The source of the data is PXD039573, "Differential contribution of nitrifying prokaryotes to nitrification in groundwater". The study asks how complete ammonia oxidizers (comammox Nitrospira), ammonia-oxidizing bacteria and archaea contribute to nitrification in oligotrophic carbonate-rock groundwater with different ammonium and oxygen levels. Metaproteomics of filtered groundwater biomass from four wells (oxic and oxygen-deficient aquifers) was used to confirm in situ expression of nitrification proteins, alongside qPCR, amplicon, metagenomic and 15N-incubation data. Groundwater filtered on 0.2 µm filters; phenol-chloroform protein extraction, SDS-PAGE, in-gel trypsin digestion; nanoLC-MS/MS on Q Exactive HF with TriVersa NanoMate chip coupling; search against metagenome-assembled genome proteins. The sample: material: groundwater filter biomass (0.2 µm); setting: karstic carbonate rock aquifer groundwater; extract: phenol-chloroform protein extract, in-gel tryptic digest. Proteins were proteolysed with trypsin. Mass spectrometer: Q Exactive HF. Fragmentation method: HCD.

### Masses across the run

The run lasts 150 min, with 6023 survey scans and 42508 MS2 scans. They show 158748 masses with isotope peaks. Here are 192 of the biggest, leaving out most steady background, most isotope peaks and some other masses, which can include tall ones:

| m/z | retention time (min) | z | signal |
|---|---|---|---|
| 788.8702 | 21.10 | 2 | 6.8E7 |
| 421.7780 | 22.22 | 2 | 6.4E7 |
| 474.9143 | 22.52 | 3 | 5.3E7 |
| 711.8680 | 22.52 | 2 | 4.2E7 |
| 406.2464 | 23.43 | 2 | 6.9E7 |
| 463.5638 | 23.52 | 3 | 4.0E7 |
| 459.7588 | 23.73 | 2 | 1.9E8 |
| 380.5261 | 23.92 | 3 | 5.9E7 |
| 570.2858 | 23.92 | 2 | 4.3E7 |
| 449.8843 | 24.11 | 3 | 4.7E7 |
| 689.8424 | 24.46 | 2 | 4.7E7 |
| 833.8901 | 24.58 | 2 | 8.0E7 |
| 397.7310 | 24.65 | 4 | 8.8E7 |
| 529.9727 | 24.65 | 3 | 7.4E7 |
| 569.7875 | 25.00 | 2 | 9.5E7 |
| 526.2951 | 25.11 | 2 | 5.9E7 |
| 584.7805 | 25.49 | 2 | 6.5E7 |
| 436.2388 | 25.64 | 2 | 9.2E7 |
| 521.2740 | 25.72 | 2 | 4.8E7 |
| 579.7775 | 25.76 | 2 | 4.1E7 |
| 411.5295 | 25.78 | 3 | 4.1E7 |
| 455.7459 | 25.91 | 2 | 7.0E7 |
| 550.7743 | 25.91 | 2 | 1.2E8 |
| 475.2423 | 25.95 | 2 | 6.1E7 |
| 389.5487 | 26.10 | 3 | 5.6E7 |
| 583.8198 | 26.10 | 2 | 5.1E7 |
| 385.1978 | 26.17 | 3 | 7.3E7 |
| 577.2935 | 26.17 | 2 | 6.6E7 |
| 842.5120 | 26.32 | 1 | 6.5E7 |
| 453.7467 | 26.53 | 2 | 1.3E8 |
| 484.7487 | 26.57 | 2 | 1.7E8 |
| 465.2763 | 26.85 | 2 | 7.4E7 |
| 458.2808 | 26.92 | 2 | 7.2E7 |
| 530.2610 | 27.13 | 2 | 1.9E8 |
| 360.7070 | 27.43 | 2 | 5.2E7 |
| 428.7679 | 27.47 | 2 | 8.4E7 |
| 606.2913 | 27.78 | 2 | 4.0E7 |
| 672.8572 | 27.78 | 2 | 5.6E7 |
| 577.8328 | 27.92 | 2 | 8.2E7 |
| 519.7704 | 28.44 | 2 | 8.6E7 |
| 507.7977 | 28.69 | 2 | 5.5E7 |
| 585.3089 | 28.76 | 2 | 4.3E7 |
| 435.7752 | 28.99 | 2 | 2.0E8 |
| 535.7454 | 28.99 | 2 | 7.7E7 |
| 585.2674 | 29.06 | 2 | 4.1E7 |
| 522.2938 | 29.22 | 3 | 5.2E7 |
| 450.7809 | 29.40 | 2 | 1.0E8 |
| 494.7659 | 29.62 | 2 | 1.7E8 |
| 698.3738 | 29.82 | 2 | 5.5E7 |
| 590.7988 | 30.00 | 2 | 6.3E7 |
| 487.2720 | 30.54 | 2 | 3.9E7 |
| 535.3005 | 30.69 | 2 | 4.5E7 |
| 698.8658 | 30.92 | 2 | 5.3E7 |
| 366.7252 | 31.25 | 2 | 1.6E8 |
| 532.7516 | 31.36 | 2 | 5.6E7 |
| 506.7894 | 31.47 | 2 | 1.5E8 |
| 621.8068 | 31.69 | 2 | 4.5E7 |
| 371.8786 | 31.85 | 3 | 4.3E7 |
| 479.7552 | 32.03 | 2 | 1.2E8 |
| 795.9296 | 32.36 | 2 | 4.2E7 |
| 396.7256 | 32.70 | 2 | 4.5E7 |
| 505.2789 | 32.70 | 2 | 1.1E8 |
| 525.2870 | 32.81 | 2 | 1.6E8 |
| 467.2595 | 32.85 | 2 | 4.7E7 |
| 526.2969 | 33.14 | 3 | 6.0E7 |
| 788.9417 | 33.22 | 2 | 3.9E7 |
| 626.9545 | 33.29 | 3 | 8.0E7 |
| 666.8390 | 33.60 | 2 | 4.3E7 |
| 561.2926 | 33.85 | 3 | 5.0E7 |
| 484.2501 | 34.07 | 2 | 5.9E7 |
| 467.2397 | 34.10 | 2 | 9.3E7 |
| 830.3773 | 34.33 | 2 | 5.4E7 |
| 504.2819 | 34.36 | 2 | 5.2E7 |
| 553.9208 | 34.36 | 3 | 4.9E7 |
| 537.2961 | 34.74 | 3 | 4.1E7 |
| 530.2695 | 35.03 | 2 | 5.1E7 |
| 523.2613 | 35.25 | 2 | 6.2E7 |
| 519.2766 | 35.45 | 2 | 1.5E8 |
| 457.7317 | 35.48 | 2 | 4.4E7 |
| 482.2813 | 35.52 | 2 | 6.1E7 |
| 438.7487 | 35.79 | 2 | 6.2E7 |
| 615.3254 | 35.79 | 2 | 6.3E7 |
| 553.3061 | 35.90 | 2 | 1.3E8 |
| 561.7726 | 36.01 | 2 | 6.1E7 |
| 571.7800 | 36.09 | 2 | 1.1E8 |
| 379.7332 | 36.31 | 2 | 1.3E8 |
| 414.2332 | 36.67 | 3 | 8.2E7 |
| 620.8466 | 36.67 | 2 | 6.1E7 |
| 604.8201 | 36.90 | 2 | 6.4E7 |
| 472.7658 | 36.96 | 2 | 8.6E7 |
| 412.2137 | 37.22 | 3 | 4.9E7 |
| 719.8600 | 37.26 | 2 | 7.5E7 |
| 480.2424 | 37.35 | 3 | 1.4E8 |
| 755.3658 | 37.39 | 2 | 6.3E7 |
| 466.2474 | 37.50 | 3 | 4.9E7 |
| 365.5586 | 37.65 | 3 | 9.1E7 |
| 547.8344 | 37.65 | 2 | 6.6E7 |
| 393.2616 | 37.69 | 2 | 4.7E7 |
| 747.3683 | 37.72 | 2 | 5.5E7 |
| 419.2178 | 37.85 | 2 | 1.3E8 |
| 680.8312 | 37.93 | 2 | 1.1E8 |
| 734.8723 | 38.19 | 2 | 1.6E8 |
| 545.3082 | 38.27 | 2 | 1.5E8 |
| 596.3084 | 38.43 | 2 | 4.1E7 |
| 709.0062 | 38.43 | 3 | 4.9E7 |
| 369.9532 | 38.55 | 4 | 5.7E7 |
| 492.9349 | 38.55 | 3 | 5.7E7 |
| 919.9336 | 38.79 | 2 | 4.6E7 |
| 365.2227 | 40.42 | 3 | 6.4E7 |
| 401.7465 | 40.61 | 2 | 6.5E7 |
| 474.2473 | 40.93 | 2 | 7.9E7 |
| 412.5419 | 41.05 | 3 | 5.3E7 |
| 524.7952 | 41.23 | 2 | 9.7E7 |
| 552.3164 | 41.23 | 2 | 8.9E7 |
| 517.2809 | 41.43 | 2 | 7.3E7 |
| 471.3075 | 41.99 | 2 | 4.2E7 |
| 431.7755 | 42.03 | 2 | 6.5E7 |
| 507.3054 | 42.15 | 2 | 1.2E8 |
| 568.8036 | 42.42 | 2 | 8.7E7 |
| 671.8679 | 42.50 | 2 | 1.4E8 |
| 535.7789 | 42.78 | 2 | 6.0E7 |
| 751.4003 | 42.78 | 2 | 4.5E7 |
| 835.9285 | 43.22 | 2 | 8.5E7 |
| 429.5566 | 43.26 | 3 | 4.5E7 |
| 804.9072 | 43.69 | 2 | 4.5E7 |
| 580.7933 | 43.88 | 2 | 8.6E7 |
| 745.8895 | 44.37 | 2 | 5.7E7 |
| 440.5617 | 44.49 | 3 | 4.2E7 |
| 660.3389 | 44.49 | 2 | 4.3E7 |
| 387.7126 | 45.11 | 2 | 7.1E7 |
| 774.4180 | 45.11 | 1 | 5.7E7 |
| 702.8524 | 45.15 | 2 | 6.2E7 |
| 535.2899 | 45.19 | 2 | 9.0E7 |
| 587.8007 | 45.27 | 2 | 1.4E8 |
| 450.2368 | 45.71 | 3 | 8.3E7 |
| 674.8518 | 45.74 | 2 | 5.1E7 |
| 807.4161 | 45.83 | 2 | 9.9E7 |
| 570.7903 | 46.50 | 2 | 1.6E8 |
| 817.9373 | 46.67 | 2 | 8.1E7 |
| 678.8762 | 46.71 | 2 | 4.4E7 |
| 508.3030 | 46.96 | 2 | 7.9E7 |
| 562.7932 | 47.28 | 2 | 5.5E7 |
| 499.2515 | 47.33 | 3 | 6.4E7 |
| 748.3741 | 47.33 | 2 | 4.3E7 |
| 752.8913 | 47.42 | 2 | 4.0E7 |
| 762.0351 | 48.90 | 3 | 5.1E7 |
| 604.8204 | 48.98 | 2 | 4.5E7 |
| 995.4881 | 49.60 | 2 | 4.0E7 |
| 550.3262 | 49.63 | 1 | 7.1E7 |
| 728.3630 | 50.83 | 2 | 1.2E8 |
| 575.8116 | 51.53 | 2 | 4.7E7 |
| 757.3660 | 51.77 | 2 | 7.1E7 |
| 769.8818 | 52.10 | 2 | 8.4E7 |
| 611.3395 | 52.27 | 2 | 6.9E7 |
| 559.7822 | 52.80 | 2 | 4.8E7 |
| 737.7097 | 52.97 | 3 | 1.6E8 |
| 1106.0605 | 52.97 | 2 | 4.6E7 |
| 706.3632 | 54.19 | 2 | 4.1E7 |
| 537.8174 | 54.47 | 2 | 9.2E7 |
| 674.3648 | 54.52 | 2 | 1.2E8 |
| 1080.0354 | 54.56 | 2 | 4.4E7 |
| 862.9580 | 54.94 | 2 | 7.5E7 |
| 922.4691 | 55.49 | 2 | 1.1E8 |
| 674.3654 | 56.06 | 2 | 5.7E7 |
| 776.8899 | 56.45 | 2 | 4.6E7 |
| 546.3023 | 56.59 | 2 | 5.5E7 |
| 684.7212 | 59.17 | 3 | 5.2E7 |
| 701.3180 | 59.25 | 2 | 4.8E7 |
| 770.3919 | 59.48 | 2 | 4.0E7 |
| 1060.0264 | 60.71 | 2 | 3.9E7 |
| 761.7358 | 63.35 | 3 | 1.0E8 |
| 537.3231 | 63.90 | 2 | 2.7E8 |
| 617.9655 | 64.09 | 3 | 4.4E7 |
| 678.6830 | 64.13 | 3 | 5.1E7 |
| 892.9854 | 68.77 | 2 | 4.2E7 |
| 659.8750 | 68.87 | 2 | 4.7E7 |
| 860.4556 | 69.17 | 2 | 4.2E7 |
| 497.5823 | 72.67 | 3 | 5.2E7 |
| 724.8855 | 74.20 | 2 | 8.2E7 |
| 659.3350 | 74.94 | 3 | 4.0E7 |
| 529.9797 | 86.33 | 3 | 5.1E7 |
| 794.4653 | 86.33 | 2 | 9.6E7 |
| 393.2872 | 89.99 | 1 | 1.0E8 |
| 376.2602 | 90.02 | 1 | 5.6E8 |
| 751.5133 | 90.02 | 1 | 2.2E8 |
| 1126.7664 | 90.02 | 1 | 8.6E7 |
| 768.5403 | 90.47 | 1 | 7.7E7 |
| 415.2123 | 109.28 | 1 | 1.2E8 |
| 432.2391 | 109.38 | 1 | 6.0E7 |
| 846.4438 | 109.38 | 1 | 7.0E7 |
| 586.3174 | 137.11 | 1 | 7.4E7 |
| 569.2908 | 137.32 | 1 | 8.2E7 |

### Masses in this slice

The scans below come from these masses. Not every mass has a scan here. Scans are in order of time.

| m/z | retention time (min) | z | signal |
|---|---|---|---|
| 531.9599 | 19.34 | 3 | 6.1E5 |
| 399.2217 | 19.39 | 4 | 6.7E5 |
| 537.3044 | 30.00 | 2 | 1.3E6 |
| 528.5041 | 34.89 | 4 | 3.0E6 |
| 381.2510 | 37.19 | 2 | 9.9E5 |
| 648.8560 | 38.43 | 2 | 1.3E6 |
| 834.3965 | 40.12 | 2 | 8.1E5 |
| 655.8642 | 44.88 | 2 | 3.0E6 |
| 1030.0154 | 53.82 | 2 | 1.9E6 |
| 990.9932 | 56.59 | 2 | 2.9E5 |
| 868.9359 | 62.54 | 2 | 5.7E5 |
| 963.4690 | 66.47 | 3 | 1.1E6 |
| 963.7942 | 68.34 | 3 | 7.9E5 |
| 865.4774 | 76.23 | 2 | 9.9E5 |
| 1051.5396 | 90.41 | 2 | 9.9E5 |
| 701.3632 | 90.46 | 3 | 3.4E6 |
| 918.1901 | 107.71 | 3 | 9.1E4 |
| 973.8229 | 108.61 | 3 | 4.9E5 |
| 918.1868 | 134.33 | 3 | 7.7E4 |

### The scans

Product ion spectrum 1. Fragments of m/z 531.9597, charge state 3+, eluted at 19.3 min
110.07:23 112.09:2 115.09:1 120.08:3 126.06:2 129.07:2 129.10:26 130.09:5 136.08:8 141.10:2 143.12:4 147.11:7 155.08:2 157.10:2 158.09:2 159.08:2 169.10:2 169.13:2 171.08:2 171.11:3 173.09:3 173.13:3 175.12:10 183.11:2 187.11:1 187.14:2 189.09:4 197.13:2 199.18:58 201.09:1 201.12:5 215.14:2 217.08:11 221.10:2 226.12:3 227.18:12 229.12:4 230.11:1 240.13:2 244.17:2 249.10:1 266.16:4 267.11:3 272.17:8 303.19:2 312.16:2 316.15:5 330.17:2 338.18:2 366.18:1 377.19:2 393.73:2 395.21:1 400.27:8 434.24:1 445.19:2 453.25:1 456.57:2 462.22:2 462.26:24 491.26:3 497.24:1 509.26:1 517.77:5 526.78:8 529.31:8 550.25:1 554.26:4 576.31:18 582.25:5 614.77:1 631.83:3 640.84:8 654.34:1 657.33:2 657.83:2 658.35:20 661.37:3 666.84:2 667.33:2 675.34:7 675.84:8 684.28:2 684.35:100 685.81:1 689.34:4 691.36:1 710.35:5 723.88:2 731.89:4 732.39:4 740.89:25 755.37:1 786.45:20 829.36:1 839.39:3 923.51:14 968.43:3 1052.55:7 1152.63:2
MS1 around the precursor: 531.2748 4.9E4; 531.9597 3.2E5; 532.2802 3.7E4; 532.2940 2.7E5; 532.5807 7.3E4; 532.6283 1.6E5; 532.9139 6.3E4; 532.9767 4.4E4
Peak assignments: none
Rank 1: none found

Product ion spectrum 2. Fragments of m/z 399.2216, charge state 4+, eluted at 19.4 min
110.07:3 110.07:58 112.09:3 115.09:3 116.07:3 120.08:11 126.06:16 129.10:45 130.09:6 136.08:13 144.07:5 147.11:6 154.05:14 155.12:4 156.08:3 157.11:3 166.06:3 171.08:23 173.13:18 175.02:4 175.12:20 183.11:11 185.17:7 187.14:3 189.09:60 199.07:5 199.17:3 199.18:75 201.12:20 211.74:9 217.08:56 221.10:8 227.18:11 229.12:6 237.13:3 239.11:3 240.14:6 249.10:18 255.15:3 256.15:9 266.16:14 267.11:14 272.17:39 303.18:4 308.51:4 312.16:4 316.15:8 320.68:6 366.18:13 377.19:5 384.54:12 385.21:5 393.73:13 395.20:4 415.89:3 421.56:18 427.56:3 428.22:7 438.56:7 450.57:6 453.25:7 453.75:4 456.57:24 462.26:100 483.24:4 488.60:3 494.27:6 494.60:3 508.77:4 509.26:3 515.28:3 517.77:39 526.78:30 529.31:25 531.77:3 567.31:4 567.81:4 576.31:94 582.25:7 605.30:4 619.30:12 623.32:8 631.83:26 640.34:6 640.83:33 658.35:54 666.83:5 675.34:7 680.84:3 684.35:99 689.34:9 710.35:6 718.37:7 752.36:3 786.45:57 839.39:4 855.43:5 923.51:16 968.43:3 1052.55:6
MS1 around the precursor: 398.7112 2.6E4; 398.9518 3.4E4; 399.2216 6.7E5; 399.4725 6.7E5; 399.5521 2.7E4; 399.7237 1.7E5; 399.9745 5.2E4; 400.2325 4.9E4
Peak assignments: none
Rank 1: unknown

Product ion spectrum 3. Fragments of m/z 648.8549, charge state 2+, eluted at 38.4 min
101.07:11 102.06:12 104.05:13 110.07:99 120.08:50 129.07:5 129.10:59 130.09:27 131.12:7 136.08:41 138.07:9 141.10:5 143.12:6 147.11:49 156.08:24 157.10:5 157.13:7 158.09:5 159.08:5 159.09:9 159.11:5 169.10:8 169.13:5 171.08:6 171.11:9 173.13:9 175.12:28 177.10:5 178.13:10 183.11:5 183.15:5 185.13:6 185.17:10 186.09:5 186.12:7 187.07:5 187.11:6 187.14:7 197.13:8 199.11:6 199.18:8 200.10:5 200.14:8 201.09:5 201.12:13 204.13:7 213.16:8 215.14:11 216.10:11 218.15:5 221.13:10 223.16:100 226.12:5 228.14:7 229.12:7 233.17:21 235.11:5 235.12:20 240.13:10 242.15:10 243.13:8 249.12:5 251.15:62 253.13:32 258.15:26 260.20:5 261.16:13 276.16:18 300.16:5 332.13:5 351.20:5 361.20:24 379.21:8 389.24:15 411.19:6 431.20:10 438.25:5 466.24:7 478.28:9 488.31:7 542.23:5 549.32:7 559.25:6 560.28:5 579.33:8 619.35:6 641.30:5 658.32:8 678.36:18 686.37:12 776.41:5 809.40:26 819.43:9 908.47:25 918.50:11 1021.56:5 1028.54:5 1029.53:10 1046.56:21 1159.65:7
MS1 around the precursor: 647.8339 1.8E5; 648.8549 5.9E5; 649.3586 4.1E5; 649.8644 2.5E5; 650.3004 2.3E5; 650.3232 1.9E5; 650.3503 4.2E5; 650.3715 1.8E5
Peak assignments:
- Q immonium, 101.07
- E immonium, 102.06
- M immonium, 104.05
- H immonium, 110.07
- y1-H2O, 129.10
- y1-NH3, 130.09
- int. VA-CO, 143.12
- y1, 147.11
- int. VA, 171.11
- int. VI-CO, 185.17
- int. QV-CO, 200.14
- int. AE, 201.09
- int. VI, 213.16
- int. IE-CO, 215.14
- a2, 223.16
- int. QV, 228.14
- int. IQ, 242.15
- int. IE, 243.13
- b2, 251.15
- y2-H2O, 258.15
- y2, 276.16
- int. VAE, 300.16
- int. AEM, 332.13
- b3-H2O, 361.20
- b3, 379.21
- y3, 389.24
- int. VAEM, 431.20
- b4, 478.28
- y4, 488.31
- b5, 549.32
- y5, 619.35
- b6, 678.36
- b7, 809.40
- y7, 819.43
- b8, 908.47
- y8, 918.50
- b9, 1021.56
- y9-H2O, 1028.54
- y9-NH3, 1029.53
- y9, 1046.56
- y10, 1159.65
Rank 1: HIQVAEMVIEK (0.99)

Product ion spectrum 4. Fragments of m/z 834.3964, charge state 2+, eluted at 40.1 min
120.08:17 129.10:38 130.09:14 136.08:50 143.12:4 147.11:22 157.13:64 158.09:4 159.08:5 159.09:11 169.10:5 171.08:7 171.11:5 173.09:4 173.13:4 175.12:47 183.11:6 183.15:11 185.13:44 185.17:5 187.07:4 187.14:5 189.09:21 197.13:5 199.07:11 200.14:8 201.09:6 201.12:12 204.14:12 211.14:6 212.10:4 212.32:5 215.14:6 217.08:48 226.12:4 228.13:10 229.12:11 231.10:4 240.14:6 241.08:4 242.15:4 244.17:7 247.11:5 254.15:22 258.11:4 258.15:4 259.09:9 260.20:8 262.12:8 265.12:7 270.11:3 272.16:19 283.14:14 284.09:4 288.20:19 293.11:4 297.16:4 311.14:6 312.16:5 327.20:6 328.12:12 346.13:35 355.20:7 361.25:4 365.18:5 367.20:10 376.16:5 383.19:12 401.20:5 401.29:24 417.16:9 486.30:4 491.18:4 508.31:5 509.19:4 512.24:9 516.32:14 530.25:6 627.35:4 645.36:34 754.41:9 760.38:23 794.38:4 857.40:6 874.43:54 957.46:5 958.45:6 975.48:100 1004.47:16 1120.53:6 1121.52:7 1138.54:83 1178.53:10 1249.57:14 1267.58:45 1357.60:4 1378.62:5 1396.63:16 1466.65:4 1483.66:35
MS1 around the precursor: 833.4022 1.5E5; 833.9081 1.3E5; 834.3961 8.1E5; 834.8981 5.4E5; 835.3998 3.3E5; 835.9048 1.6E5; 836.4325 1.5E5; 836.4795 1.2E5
Peak assignments:
- Y immonium, 136.08
- a2, 157.13
- y1-NH3, 158.09
- int. LS-CO, 173.13
- y1, 175.12
- int. LS-H2O, 183.11
- b2, 185.13
- int. SE-CO, 189.09
- int. SE-H2O, 199.07
- int. LS, 201.12
- int. SE, 217.08
- int. DI, 229.12
- int. EE-CO, 231.10
- int. EE-H2O, 241.08
- a3, 244.17
- int. YT-H2O, 247.11
- b3-H2O, 254.15
- int. EE, 259.09
- int. YT, 265.12
- b3, 272.16
- y2, 288.20
- int. EY, 293.11
- int. SEE-H2O, 328.12
- int. SEE, 346.13
- b4-H2O, 383.19
- b4, 401.20
- y3, 401.29
- int. SEEY, 509.19
- b5-H2O, 512.24
- y4, 516.32
- b5, 530.25
- y5-H2O, 627.35
- y5, 645.36
- y6, 760.38
- y7-NH3, 857.40
- y7, 874.43
- y8-H2O, 957.46
- y8-NH3, 958.45
- y8, 975.48
- y9-H2O, 1120.53
- y9-NH3, 1121.52
- y9, 1138.54
- y10-H2O, 1249.57
- y10, 1267.58
- y11-H2O, 1378.62
- y11, 1396.63
- y12, 1483.66
Rank 1: ALSEEYTNDEDIIR (0.99)

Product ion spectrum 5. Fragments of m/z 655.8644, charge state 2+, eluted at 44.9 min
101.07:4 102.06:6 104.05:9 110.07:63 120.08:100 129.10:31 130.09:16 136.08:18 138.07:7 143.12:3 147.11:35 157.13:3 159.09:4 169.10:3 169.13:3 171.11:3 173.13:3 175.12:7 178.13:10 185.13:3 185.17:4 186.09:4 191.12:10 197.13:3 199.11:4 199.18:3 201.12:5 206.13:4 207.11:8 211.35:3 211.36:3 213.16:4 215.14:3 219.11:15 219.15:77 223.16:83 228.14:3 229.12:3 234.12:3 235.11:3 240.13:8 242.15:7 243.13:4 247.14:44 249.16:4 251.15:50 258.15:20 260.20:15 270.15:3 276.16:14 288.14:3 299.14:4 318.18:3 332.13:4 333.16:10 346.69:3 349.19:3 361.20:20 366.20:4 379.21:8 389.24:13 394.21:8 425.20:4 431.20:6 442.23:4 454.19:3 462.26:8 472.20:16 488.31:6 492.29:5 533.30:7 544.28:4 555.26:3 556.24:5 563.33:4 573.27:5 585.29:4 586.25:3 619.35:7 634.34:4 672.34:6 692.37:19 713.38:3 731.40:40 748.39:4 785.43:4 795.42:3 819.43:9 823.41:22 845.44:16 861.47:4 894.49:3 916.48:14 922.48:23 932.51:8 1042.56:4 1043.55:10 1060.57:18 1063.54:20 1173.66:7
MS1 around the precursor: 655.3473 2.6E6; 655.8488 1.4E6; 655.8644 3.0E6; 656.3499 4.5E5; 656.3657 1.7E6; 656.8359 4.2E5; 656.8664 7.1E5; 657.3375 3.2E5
Peak assignments: none
Rank 1: not identified

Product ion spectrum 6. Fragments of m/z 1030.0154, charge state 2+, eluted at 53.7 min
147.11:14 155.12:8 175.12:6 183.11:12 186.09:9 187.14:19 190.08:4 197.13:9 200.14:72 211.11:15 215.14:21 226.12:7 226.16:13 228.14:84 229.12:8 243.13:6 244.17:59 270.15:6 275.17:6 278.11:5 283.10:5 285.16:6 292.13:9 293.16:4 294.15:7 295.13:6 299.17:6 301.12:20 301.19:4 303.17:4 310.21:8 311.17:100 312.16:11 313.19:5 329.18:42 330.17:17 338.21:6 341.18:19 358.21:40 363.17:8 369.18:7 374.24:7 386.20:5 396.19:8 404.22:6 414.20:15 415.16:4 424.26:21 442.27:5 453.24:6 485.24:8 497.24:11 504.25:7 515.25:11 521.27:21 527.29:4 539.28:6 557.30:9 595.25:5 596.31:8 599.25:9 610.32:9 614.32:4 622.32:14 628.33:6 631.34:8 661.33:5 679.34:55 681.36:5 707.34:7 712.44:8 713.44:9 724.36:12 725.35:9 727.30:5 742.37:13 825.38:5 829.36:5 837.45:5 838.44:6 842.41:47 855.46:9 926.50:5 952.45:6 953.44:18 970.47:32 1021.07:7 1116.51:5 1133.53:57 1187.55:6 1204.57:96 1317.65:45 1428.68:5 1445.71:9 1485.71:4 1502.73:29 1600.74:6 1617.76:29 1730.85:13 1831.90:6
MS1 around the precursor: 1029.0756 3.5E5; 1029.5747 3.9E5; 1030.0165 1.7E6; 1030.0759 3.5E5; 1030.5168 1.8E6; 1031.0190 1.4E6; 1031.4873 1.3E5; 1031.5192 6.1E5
Peak assignments:
- y1, 147.11
- int. GQ, 186.09
- a3, 200.14
- int. EV-H2O, 211.11
- int. K[Methyl]T-H2O, 226.16
- b3, 228.14
- int. EV, 229.12
- int. K[Methyl]T, 244.17
- int. VGQ, 285.16
- int. GQI, 299.17
- a4, 301.19
- b4-H2O, 311.17
- int. TEV-H2O, 312.16
- b4, 329.18
- int. TEV, 330.17
- int. EVGQ, 414.20
- b6-H2O, 539.28
- b6, 557.30
- b7-H2O, 596.31
- b7, 614.32
- b8-H2O, 724.36
- b8-NH3, 725.35
- b8, 742.37
- b9-H2O, 837.45
- b9-NH3, 838.44
- b9, 855.46
- y11-NH3, 1187.55
- y11, 1204.57
- y12, 1317.65
- y13-NH3, 1428.68
- y13, 1445.71
- y14-NH3, 1485.71
- y14, 1502.73
- y16, 1730.85
- y17, 1831.90
Rank 1: IGGTEVGQIK[Methyl]TAGMSSM[Oxidation]SFK (0.40)

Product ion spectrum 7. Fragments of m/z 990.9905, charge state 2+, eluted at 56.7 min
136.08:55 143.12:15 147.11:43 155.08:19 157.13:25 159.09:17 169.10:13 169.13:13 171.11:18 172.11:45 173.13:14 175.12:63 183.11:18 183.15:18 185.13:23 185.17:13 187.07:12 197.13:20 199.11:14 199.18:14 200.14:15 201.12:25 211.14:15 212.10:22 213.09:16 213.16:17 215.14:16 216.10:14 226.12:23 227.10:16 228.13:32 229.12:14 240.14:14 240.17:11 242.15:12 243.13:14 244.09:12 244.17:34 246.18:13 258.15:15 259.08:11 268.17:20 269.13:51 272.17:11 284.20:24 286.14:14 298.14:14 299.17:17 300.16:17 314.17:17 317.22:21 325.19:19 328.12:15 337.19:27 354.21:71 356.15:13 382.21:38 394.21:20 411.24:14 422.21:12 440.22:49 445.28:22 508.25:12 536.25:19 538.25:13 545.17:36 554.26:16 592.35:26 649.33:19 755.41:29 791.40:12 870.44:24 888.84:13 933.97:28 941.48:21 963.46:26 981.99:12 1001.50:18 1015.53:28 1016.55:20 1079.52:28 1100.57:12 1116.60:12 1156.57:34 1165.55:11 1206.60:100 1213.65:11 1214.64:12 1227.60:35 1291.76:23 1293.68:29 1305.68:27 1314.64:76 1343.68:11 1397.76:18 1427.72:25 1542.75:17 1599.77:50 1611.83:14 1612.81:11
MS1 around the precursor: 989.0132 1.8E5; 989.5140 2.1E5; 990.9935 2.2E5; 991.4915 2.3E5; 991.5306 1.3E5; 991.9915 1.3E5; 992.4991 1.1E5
Peak assignments:
- Y immonium, 136.08
- y1, 147.11
- b3, 212.10
- int. GLG, 228.13
- y2, 246.18
- int. PGL, 268.17
- b4, 269.13
- int. LGD, 286.14
- int. QAV, 299.17
- y3, 317.22
- int. GPGL, 325.19
- a5, 354.21
- b5, 382.21
- int. PGLGD, 440.22
- y4, 445.28
- b7-H2O, 536.25
- b7, 554.26
- y5, 592.35
- b8-H2O, 649.33
- y6, 755.41
- y7, 870.44
- y18^2, 933.97
- y8, 941.48
- precursor-H2O^2, 981.99
- y10, 1156.57
- y11, 1227.60
- y12, 1314.64
- y13, 1427.72
- y14, 1542.75
- y15, 1599.77
Rank 1: GGPGLGDISASQADYFQAVK (0.99)

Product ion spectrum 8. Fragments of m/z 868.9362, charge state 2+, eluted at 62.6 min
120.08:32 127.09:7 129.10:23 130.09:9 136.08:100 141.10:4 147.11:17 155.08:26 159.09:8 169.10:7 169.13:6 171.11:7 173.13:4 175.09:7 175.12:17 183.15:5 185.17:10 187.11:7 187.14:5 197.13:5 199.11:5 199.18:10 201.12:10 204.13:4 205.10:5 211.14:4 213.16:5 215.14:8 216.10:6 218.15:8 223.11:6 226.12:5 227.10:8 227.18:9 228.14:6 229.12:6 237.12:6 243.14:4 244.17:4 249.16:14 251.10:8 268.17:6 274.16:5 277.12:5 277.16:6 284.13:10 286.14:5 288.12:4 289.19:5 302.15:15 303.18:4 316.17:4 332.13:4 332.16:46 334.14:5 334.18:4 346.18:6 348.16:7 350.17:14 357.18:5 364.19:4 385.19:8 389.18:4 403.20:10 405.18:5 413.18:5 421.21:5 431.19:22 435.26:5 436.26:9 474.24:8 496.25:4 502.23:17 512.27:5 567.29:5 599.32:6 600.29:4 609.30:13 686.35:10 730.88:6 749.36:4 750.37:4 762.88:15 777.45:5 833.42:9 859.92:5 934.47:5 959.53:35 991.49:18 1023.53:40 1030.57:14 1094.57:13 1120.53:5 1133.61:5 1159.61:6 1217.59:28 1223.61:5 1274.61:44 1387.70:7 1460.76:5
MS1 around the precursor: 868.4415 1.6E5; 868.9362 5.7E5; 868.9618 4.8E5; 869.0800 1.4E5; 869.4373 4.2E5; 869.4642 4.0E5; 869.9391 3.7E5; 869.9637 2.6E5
Peak assignments:
- F immonium, 120.08
- int. GP-CO, 127.09
- y1-H2O, 129.10
- y1-NH3, 130.09
- Y immonium, 136.08
- y1, 147.11
- int. GP, 155.08
- b2-H2O, 169.10
- int. LG, 171.11
- b2, 187.11
- int. PE-CO, 199.11
- y2-NH3, 201.12
- y2, 218.15
- int. SY-CO, 223.11
- int. PE, 227.10
- int. YL-CO, 249.16
- int. SY, 251.10
- int. LGP, 268.17
- int. YL, 277.16
- int. GPE, 284.13
- int. EGT, 288.12
- y3, 289.19
- b3-H2O, 332.16
- int. YLG, 334.18
- b3, 350.17
- int. SYL, 364.19
- int. SYLG, 421.21
- y4, 436.26
- y9^2, 496.25
- y5, 599.32
- y11^2, 609.30
- y6, 686.35
- y7, 833.42
- precursor-H2O^2, 859.92
- y8, 934.47
- y9, 991.49
- y10, 1120.53
- y11, 1217.59
- y12, 1274.61
- y13, 1387.70
Rank 1: VSYLGPEGTFSYFAAK (0.99)

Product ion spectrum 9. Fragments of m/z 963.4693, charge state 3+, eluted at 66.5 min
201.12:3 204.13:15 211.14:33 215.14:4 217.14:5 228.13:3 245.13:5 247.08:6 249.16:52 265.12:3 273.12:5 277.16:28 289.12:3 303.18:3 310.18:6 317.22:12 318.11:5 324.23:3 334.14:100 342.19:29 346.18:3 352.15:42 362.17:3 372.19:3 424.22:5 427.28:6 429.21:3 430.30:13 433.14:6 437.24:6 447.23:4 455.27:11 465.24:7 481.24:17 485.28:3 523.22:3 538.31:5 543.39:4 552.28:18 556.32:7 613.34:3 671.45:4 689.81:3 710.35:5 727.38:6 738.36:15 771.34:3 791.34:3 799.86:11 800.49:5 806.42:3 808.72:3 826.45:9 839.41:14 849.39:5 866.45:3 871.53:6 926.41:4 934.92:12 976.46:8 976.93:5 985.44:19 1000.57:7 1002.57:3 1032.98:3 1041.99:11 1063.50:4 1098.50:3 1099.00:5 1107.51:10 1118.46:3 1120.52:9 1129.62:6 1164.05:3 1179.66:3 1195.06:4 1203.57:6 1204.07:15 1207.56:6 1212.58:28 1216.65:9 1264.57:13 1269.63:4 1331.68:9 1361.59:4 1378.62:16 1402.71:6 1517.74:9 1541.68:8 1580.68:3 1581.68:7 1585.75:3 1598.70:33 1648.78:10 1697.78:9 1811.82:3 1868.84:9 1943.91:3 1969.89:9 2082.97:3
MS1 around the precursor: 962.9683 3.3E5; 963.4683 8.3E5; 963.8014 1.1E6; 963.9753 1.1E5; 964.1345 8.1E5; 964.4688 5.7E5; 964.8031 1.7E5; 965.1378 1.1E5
Peak assignments:
- int. LP, 211.14
- int. LT, 215.14
- int. LM-CO, 217.14
- int. LM, 245.13
- int. YL-CO, 249.16
- int. TY, 265.12
- int. TGN, 273.12
- int. YL, 277.16
- y2, 310.18
- int. LPL, 324.23
- b3-H2O, 334.14
- int. PLM, 342.19
- int. MLT, 346.18
- b3, 352.15
- int. TGNV, 372.19
- y3, 424.22
- a4, 437.24
- b4-H2O, 447.23
- int. LPLM, 455.27
- b4, 465.24
- y4, 481.24
- y5, 552.28
- int. PLMLT, 556.32
- int. PLMLTG, 613.34
- y13^2, 689.81
- y6, 738.36
- y14^2, 771.34
- y15-NH3^2, 791.34
- y15^2, 799.86
- b7, 806.42
- y7, 839.41
- y16^2, 849.39
- y18-NH3^2, 926.41
- y18^2, 934.92
- y19-NH3^2, 976.93
- y19^2, 985.44
- y20-H2O^2, 1032.98
- y20^2, 1041.99
- y9, 1063.50
- y21-H2O^2, 1098.50
- y21-NH3^2, 1099.00
- y21^2, 1107.51
- y10, 1120.52
- y22^2, 1164.05
- y23-H2O^2, 1203.57
- y23-NH3^2, 1204.07
- y11, 1207.56
- y23^2, 1212.58
- y12, 1264.57
- y13-NH3, 1361.59
- y13, 1378.62
- y14, 1541.68
- y15-H2O, 1580.68
- y15-NH3, 1581.68
- y15, 1598.70
- y16, 1697.78
- y17, 1811.82
- y18, 1868.84
- y19, 1969.89
- y20, 2082.97
Rank 1: STYLPLMLTGNVGYNGSGSHTWAGNYK (0.99)

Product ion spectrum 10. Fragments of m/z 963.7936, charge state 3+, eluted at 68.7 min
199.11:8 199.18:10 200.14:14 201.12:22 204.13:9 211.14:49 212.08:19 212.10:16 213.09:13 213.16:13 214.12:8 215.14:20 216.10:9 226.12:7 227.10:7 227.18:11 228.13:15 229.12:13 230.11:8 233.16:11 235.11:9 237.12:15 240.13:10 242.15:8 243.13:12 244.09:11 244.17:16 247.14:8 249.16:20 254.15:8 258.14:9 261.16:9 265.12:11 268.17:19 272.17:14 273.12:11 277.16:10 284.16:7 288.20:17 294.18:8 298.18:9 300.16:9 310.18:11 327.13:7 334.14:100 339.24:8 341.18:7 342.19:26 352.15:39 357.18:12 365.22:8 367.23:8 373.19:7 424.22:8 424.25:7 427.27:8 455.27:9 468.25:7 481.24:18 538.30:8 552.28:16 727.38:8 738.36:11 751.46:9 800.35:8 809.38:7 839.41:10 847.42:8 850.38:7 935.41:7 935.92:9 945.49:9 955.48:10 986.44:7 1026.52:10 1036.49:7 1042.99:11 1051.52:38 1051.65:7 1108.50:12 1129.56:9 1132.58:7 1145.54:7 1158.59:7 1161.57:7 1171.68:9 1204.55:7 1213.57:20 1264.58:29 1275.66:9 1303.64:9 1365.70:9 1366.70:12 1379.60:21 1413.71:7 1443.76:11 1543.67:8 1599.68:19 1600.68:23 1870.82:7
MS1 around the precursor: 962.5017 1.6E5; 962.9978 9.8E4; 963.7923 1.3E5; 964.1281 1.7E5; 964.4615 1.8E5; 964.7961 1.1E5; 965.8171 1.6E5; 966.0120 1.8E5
Relative to scan 9, the neutral mass is about 0.97 Da heavier. Shared peaks include scan 9's b3, y2, y3, y4, y5, y6, y7 and y12. Shifted by that mass, divided by the ion's charge: scan 9's y13 to 1379.60, y15 to 1599.68, y15^2 to 800.35, y18^2 to 935.41.
Peak assignments:
- int. TGN, 273.12
- y2, 310.18
- b3-H2O, 334.14
- int. PLM, 342.19
- b3, 352.15
- y3, 424.22
- int. LPLM, 455.27
- y4, 481.24
- y5, 552.28
- y6, 738.36
- y15^2, 800.35
- y7, 839.41
- y18^2, 935.41
- y18^2 iso1, 935.92
- y23-NH3^2, 1204.55
- y12, 1264.58
- y13, 1379.60
- y15, 1599.68
- y15 iso1, 1600.68
Rank 1: STYLPLMLTGNVGYN[Deamidated]GSGSHTWAGNYK (0.90)

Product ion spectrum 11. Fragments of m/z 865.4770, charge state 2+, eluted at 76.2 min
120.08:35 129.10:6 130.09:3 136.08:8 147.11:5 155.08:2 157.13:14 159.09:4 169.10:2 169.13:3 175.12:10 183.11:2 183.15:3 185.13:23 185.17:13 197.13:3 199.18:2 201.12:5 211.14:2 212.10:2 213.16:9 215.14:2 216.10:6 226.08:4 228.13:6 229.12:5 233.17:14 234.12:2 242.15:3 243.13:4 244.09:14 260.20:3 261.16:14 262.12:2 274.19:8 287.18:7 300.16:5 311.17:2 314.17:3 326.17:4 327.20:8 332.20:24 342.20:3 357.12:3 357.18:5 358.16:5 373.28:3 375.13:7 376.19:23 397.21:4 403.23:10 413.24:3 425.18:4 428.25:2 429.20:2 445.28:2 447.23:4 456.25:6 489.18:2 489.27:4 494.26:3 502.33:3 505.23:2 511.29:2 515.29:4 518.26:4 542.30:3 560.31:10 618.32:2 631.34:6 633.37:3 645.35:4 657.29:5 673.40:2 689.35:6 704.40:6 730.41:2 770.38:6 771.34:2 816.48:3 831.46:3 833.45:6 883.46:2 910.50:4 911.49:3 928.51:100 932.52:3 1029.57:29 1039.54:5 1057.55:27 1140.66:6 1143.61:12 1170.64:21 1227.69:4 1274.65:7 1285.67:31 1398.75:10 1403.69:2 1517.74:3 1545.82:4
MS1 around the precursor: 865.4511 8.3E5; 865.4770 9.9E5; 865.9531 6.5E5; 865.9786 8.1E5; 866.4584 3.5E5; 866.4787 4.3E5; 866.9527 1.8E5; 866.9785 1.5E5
Peak assignments: none
Rank 1: unknown

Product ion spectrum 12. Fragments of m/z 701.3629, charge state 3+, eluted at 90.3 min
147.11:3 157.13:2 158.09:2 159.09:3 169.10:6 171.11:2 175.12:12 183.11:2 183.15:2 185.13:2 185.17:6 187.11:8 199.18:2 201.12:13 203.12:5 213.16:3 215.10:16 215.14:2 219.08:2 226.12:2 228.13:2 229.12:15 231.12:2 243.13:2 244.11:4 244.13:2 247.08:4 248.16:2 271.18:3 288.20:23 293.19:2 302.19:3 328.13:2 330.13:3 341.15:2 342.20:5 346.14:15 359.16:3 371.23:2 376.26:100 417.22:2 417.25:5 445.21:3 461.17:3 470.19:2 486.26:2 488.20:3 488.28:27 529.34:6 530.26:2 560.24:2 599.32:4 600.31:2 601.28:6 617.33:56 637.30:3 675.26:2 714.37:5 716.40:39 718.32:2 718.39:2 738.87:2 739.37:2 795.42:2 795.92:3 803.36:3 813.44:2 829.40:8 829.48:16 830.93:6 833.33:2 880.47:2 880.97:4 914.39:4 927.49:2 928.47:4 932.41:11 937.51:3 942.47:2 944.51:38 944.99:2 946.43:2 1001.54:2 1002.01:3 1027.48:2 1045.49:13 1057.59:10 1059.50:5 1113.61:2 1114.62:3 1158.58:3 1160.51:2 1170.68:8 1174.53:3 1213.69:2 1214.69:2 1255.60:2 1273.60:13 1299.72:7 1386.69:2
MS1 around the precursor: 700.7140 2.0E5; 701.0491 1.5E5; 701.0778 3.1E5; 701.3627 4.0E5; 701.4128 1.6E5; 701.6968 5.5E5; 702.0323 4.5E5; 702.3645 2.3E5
Peak assignments:
- y1-NH3, 158.09
- y1, 175.12
- int. LV-CO, 185.17
- a2, 187.11
- int. ID-CO, 201.12
- int. MV-CO, 203.12
- int. LV, 213.16
- b2, 215.10
- int. EL-CO, 215.14
- int. DM-CO, 219.08
- int. ID, 229.12
- int. MV, 231.12
- int. EL, 243.13
- int. DK, 244.13
- int. DM, 247.08
- y2-NH3, 271.18
- y2, 288.20
- b3-H2O, 328.13
- int. VDD, 330.13
- int. LID, 342.20
- b3, 346.14
- int. DDK, 359.16
- int. KEL, 371.23
- a4, 417.22
- y3, 417.25
- b4, 445.21
- int. DMVD, 461.17
- int. DKEL, 486.26
- int. DDKE, 488.20
- y4, 488.28
- b5, 560.24
- y5-H2O, 599.32
- y5, 617.33
- b11^2, 637.30
- b6, 675.26
- y6, 716.40
- b7, 803.36
- y7, 829.48
- b8-H2O, 914.39
- y8-NH3, 927.49
- b8, 932.41
- y8, 944.51
- y17^2, 1002.01
- b9-H2O, 1027.48
- b9, 1045.49
- y9, 1057.59
- b10, 1158.58
- y10, 1170.68
- b11-H2O, 1255.60
- b11, 1273.60
- y11, 1299.72
- b12, 1386.69
Rank 1: VDMVDDKELIDLVEAEIR (0.99)

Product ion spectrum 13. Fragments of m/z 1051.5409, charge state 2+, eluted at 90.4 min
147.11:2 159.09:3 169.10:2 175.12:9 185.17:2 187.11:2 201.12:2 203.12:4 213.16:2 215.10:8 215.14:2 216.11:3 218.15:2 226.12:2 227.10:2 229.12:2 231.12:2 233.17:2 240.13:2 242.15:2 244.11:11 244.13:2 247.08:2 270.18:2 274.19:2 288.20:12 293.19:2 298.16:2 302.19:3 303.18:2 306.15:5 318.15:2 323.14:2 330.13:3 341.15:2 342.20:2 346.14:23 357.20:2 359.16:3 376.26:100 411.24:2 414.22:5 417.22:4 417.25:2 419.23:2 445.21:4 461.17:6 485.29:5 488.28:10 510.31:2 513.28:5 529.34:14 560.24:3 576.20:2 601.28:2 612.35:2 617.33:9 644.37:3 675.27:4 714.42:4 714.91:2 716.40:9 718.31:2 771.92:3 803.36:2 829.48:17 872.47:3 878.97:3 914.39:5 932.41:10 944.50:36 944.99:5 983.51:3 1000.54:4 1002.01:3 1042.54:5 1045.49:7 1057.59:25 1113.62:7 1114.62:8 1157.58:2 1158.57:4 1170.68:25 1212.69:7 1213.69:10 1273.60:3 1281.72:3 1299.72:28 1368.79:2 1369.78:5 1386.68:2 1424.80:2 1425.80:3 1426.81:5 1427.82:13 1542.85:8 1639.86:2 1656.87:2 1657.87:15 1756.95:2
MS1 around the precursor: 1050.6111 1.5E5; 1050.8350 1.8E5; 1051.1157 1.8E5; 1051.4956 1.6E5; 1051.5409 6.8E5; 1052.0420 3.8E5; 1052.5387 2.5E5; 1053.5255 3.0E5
The same neutral mass as scan 12, in a different charge state and at about the same time. Recurring here: scan 12's y5, y6, y7, y8, y9, y10, y11 and y17^2.
Peak assignments:
- y1, 175.12
- int. LV-CO, 185.17
- a2, 187.11
- int. ID-CO, 201.12
- int. MV-CO, 203.12
- int. LV, 213.16
- b2, 215.10
- int. ID, 229.12
- int. MV, 231.12
- int. DK, 244.13
- int. DM, 247.08
- y2, 288.20
- a3, 318.15
- int. VDD, 330.13
- int. LID, 342.20
- b3, 346.14
- int. DDK, 359.16
- a4, 417.22
- y3, 417.25
- b4, 445.21
- int. DMVD, 461.17
- y4, 488.28
- b5, 560.24
- y5, 617.33
- b6, 675.27
- y6, 716.40
- y13^2, 771.92
- b7, 803.36
- y7, 829.48
- y15^2, 878.97
- b8-H2O, 914.39
- b8, 932.41
- y8, 944.50
- y17^2, 1002.01
- precursor-H2O^2, 1042.54
- b9, 1045.49
- y9, 1057.59
- b10, 1158.57
- y10, 1170.68
- b11, 1273.60
- y11-H2O, 1281.72
- y11, 1299.72
- b12, 1386.68
- y12, 1427.82
- y13, 1542.85
- y14-H2O, 1639.86
- y14, 1657.87
- y15, 1756.95
Rank 1: VDMVDDKELIDLVEAEIR (0.99)

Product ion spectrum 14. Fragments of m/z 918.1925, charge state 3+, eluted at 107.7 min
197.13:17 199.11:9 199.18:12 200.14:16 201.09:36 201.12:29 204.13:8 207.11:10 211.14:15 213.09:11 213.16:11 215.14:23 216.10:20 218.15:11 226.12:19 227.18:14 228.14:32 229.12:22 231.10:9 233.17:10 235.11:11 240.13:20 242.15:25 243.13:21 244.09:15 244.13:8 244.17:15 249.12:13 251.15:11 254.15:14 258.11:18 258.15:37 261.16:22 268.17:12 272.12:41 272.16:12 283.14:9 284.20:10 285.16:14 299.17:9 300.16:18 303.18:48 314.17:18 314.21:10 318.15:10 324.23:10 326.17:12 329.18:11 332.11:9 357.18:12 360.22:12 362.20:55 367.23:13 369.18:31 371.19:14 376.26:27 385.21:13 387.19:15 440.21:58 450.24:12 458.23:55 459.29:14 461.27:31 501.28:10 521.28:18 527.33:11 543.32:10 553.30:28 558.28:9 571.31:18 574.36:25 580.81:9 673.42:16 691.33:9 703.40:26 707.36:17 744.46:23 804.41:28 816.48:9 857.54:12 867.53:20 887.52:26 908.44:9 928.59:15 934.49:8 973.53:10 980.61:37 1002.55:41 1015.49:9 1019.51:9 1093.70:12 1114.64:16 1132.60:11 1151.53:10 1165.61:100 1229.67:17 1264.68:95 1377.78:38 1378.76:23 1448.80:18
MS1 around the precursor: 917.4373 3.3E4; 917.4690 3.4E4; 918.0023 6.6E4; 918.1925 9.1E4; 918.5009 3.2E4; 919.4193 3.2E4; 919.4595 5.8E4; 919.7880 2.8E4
Peak assignments:
- y2-NH3, 244.13
- a3, 244.17
- b3-H2O, 254.15
- y2, 261.16
- b3, 272.16
- b4, 329.18
- y3, 360.22
- y4, 459.29
- y6, 673.42
- y7, 744.46
- y8, 857.54
- y9, 928.59
- y11, 1114.64
- b14-NH3, 1377.78
Rank 1: IASGGKPLLIISEDIEGEALATLVVNK at M+2 (0.90)

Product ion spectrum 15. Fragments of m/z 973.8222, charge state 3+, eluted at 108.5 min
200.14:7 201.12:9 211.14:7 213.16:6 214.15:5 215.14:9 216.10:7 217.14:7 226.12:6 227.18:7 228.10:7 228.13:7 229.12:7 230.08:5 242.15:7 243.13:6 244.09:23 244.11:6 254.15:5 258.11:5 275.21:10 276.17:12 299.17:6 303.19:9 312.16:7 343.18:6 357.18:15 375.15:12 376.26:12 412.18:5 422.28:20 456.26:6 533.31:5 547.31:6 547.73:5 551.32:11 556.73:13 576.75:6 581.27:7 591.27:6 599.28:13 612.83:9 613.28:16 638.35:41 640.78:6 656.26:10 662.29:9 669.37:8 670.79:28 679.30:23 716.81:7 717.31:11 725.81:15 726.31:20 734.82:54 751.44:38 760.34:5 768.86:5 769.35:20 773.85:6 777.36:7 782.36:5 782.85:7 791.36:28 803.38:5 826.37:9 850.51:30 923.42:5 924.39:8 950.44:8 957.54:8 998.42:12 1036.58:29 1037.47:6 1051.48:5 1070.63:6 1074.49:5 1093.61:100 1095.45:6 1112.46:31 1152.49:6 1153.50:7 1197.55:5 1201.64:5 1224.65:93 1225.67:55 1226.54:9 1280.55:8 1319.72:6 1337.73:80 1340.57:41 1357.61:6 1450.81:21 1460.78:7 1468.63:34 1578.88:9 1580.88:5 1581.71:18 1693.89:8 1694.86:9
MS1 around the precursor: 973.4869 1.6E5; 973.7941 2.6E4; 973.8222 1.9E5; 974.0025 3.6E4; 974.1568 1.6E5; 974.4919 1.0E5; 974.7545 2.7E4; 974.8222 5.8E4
Peak assignments:
- int. NI-CO, 200.14
- int. IS, 201.12
- int. VI, 213.16
- int. QI-CO, 214.15
- int. TGG, 216.10
- int. II, 227.18
- b3-H2O, 228.10
- int. NI, 228.13
- int. ID, 229.12
- int. DN, 230.08
- int. QI, 242.15
- int. DQ, 244.09
- int. GW, 244.11
- y2, 275.21
- int. FK, 276.17
- int. GWV, 343.18
- int. IDQ, 357.18
- int. MGW, 375.15
- y3, 422.28
- int. GWVI, 456.26
- y4-H2O, 533.31
- y9^2, 547.31
- b12-H2O^2, 547.73
- y4, 551.32
- b12^2, 556.73
- y10^2, 612.83
- b13^2, 613.28
- y5, 638.35
- b7, 656.26
- y11^2, 669.37
- b14^2, 670.79
- b15-H2O^2, 725.81
- b15-NH3^2, 726.31
- b15^2, 734.82
- y6, 751.44
- b8, 769.35
- b16-H2O^2, 782.36
- b16-NH3^2, 782.85
- b16^2, 791.36
- b9, 826.37
- y7, 850.51
- b11, 998.42
- y8, 1036.58
- y9, 1093.61
- b12, 1112.46
- y10, 1224.65
- y11-H2O, 1319.72
- y11, 1337.73
- b14, 1340.57
- y12, 1450.81
- b15, 1468.63
- y13, 1578.88
- b16, 1581.71
- y14, 1693.89
Rank 1: STGGDTHLGGDNIDQIIMGWVISEFKK at M+1 (0.99)

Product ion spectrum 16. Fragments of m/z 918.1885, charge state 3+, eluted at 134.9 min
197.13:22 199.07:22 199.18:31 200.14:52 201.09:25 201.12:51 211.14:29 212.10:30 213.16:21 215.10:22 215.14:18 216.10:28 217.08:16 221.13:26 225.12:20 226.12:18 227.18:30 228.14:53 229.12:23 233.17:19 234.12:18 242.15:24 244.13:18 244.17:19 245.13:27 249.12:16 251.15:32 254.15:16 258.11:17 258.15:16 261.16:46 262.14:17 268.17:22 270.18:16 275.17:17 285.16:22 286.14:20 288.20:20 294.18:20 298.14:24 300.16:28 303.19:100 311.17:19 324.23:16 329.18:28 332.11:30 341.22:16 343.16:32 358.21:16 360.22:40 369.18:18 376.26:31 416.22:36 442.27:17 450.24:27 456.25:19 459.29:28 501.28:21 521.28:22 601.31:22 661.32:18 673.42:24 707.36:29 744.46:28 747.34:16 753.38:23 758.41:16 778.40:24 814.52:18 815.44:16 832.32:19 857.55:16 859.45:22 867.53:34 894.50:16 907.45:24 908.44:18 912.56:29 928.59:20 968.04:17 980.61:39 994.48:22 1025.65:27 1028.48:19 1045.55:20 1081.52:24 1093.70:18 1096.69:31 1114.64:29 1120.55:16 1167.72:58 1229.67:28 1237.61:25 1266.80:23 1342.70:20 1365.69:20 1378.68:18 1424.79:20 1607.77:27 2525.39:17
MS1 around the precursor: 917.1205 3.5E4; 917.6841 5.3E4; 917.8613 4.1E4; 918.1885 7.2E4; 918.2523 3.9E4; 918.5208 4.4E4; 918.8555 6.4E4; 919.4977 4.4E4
Peak assignments:
- y2-NH3, 244.13
- a3, 244.17
- b3-H2O, 254.15
- y2, 261.16
- b4-H2O, 311.17
- b4, 329.18
- y3, 360.22
- y4-NH3, 442.27
- y4, 459.29
- y6, 673.42
- y7, 744.46
- y8, 857.55
- y9, 928.59
- y11, 1114.64
Rank 1: IASGGKPLLIISEDIEGEALATLVVNK at M+2 (0.90)

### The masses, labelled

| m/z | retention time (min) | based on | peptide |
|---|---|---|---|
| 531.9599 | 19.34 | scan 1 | unassigned |
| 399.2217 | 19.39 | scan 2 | unassigned |
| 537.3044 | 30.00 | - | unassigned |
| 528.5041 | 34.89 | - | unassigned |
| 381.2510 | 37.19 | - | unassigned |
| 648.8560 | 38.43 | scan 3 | HIQVAEMVIEK |
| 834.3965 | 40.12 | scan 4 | ALSEEYTNDEDIIR |
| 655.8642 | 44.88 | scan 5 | unassigned |
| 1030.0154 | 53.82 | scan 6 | IGGTEVGQIK[Methyl]TAGMSSM[Oxidation]SFK (only a guess) |
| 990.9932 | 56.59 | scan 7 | GGPGLGDISASQADYFQAVK |
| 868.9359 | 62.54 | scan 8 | VSYLGPEGTFSYFAAK |
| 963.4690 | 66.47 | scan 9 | STYLPLMLTGNVGYNGSGSHTWAGNYK |
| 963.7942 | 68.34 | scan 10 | STYLPLMLTGNVGYN[Deamidated]GSGSHTWAGNYK |
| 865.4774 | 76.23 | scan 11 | unassigned |
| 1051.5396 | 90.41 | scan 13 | VDMVDDKELIDLVEAEIR |
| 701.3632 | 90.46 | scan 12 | VDMVDDKELIDLVEAEIR |
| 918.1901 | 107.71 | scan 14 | IASGGKPLLIISEDIEGEALATLVVNK at M+2 |
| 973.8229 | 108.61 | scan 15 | STGGDTHLGGDNIDQIIMGWVISEFKK at M+1 |
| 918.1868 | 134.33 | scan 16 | IASGGKPLLIISEDIEGEALATLVVNK at M+2 |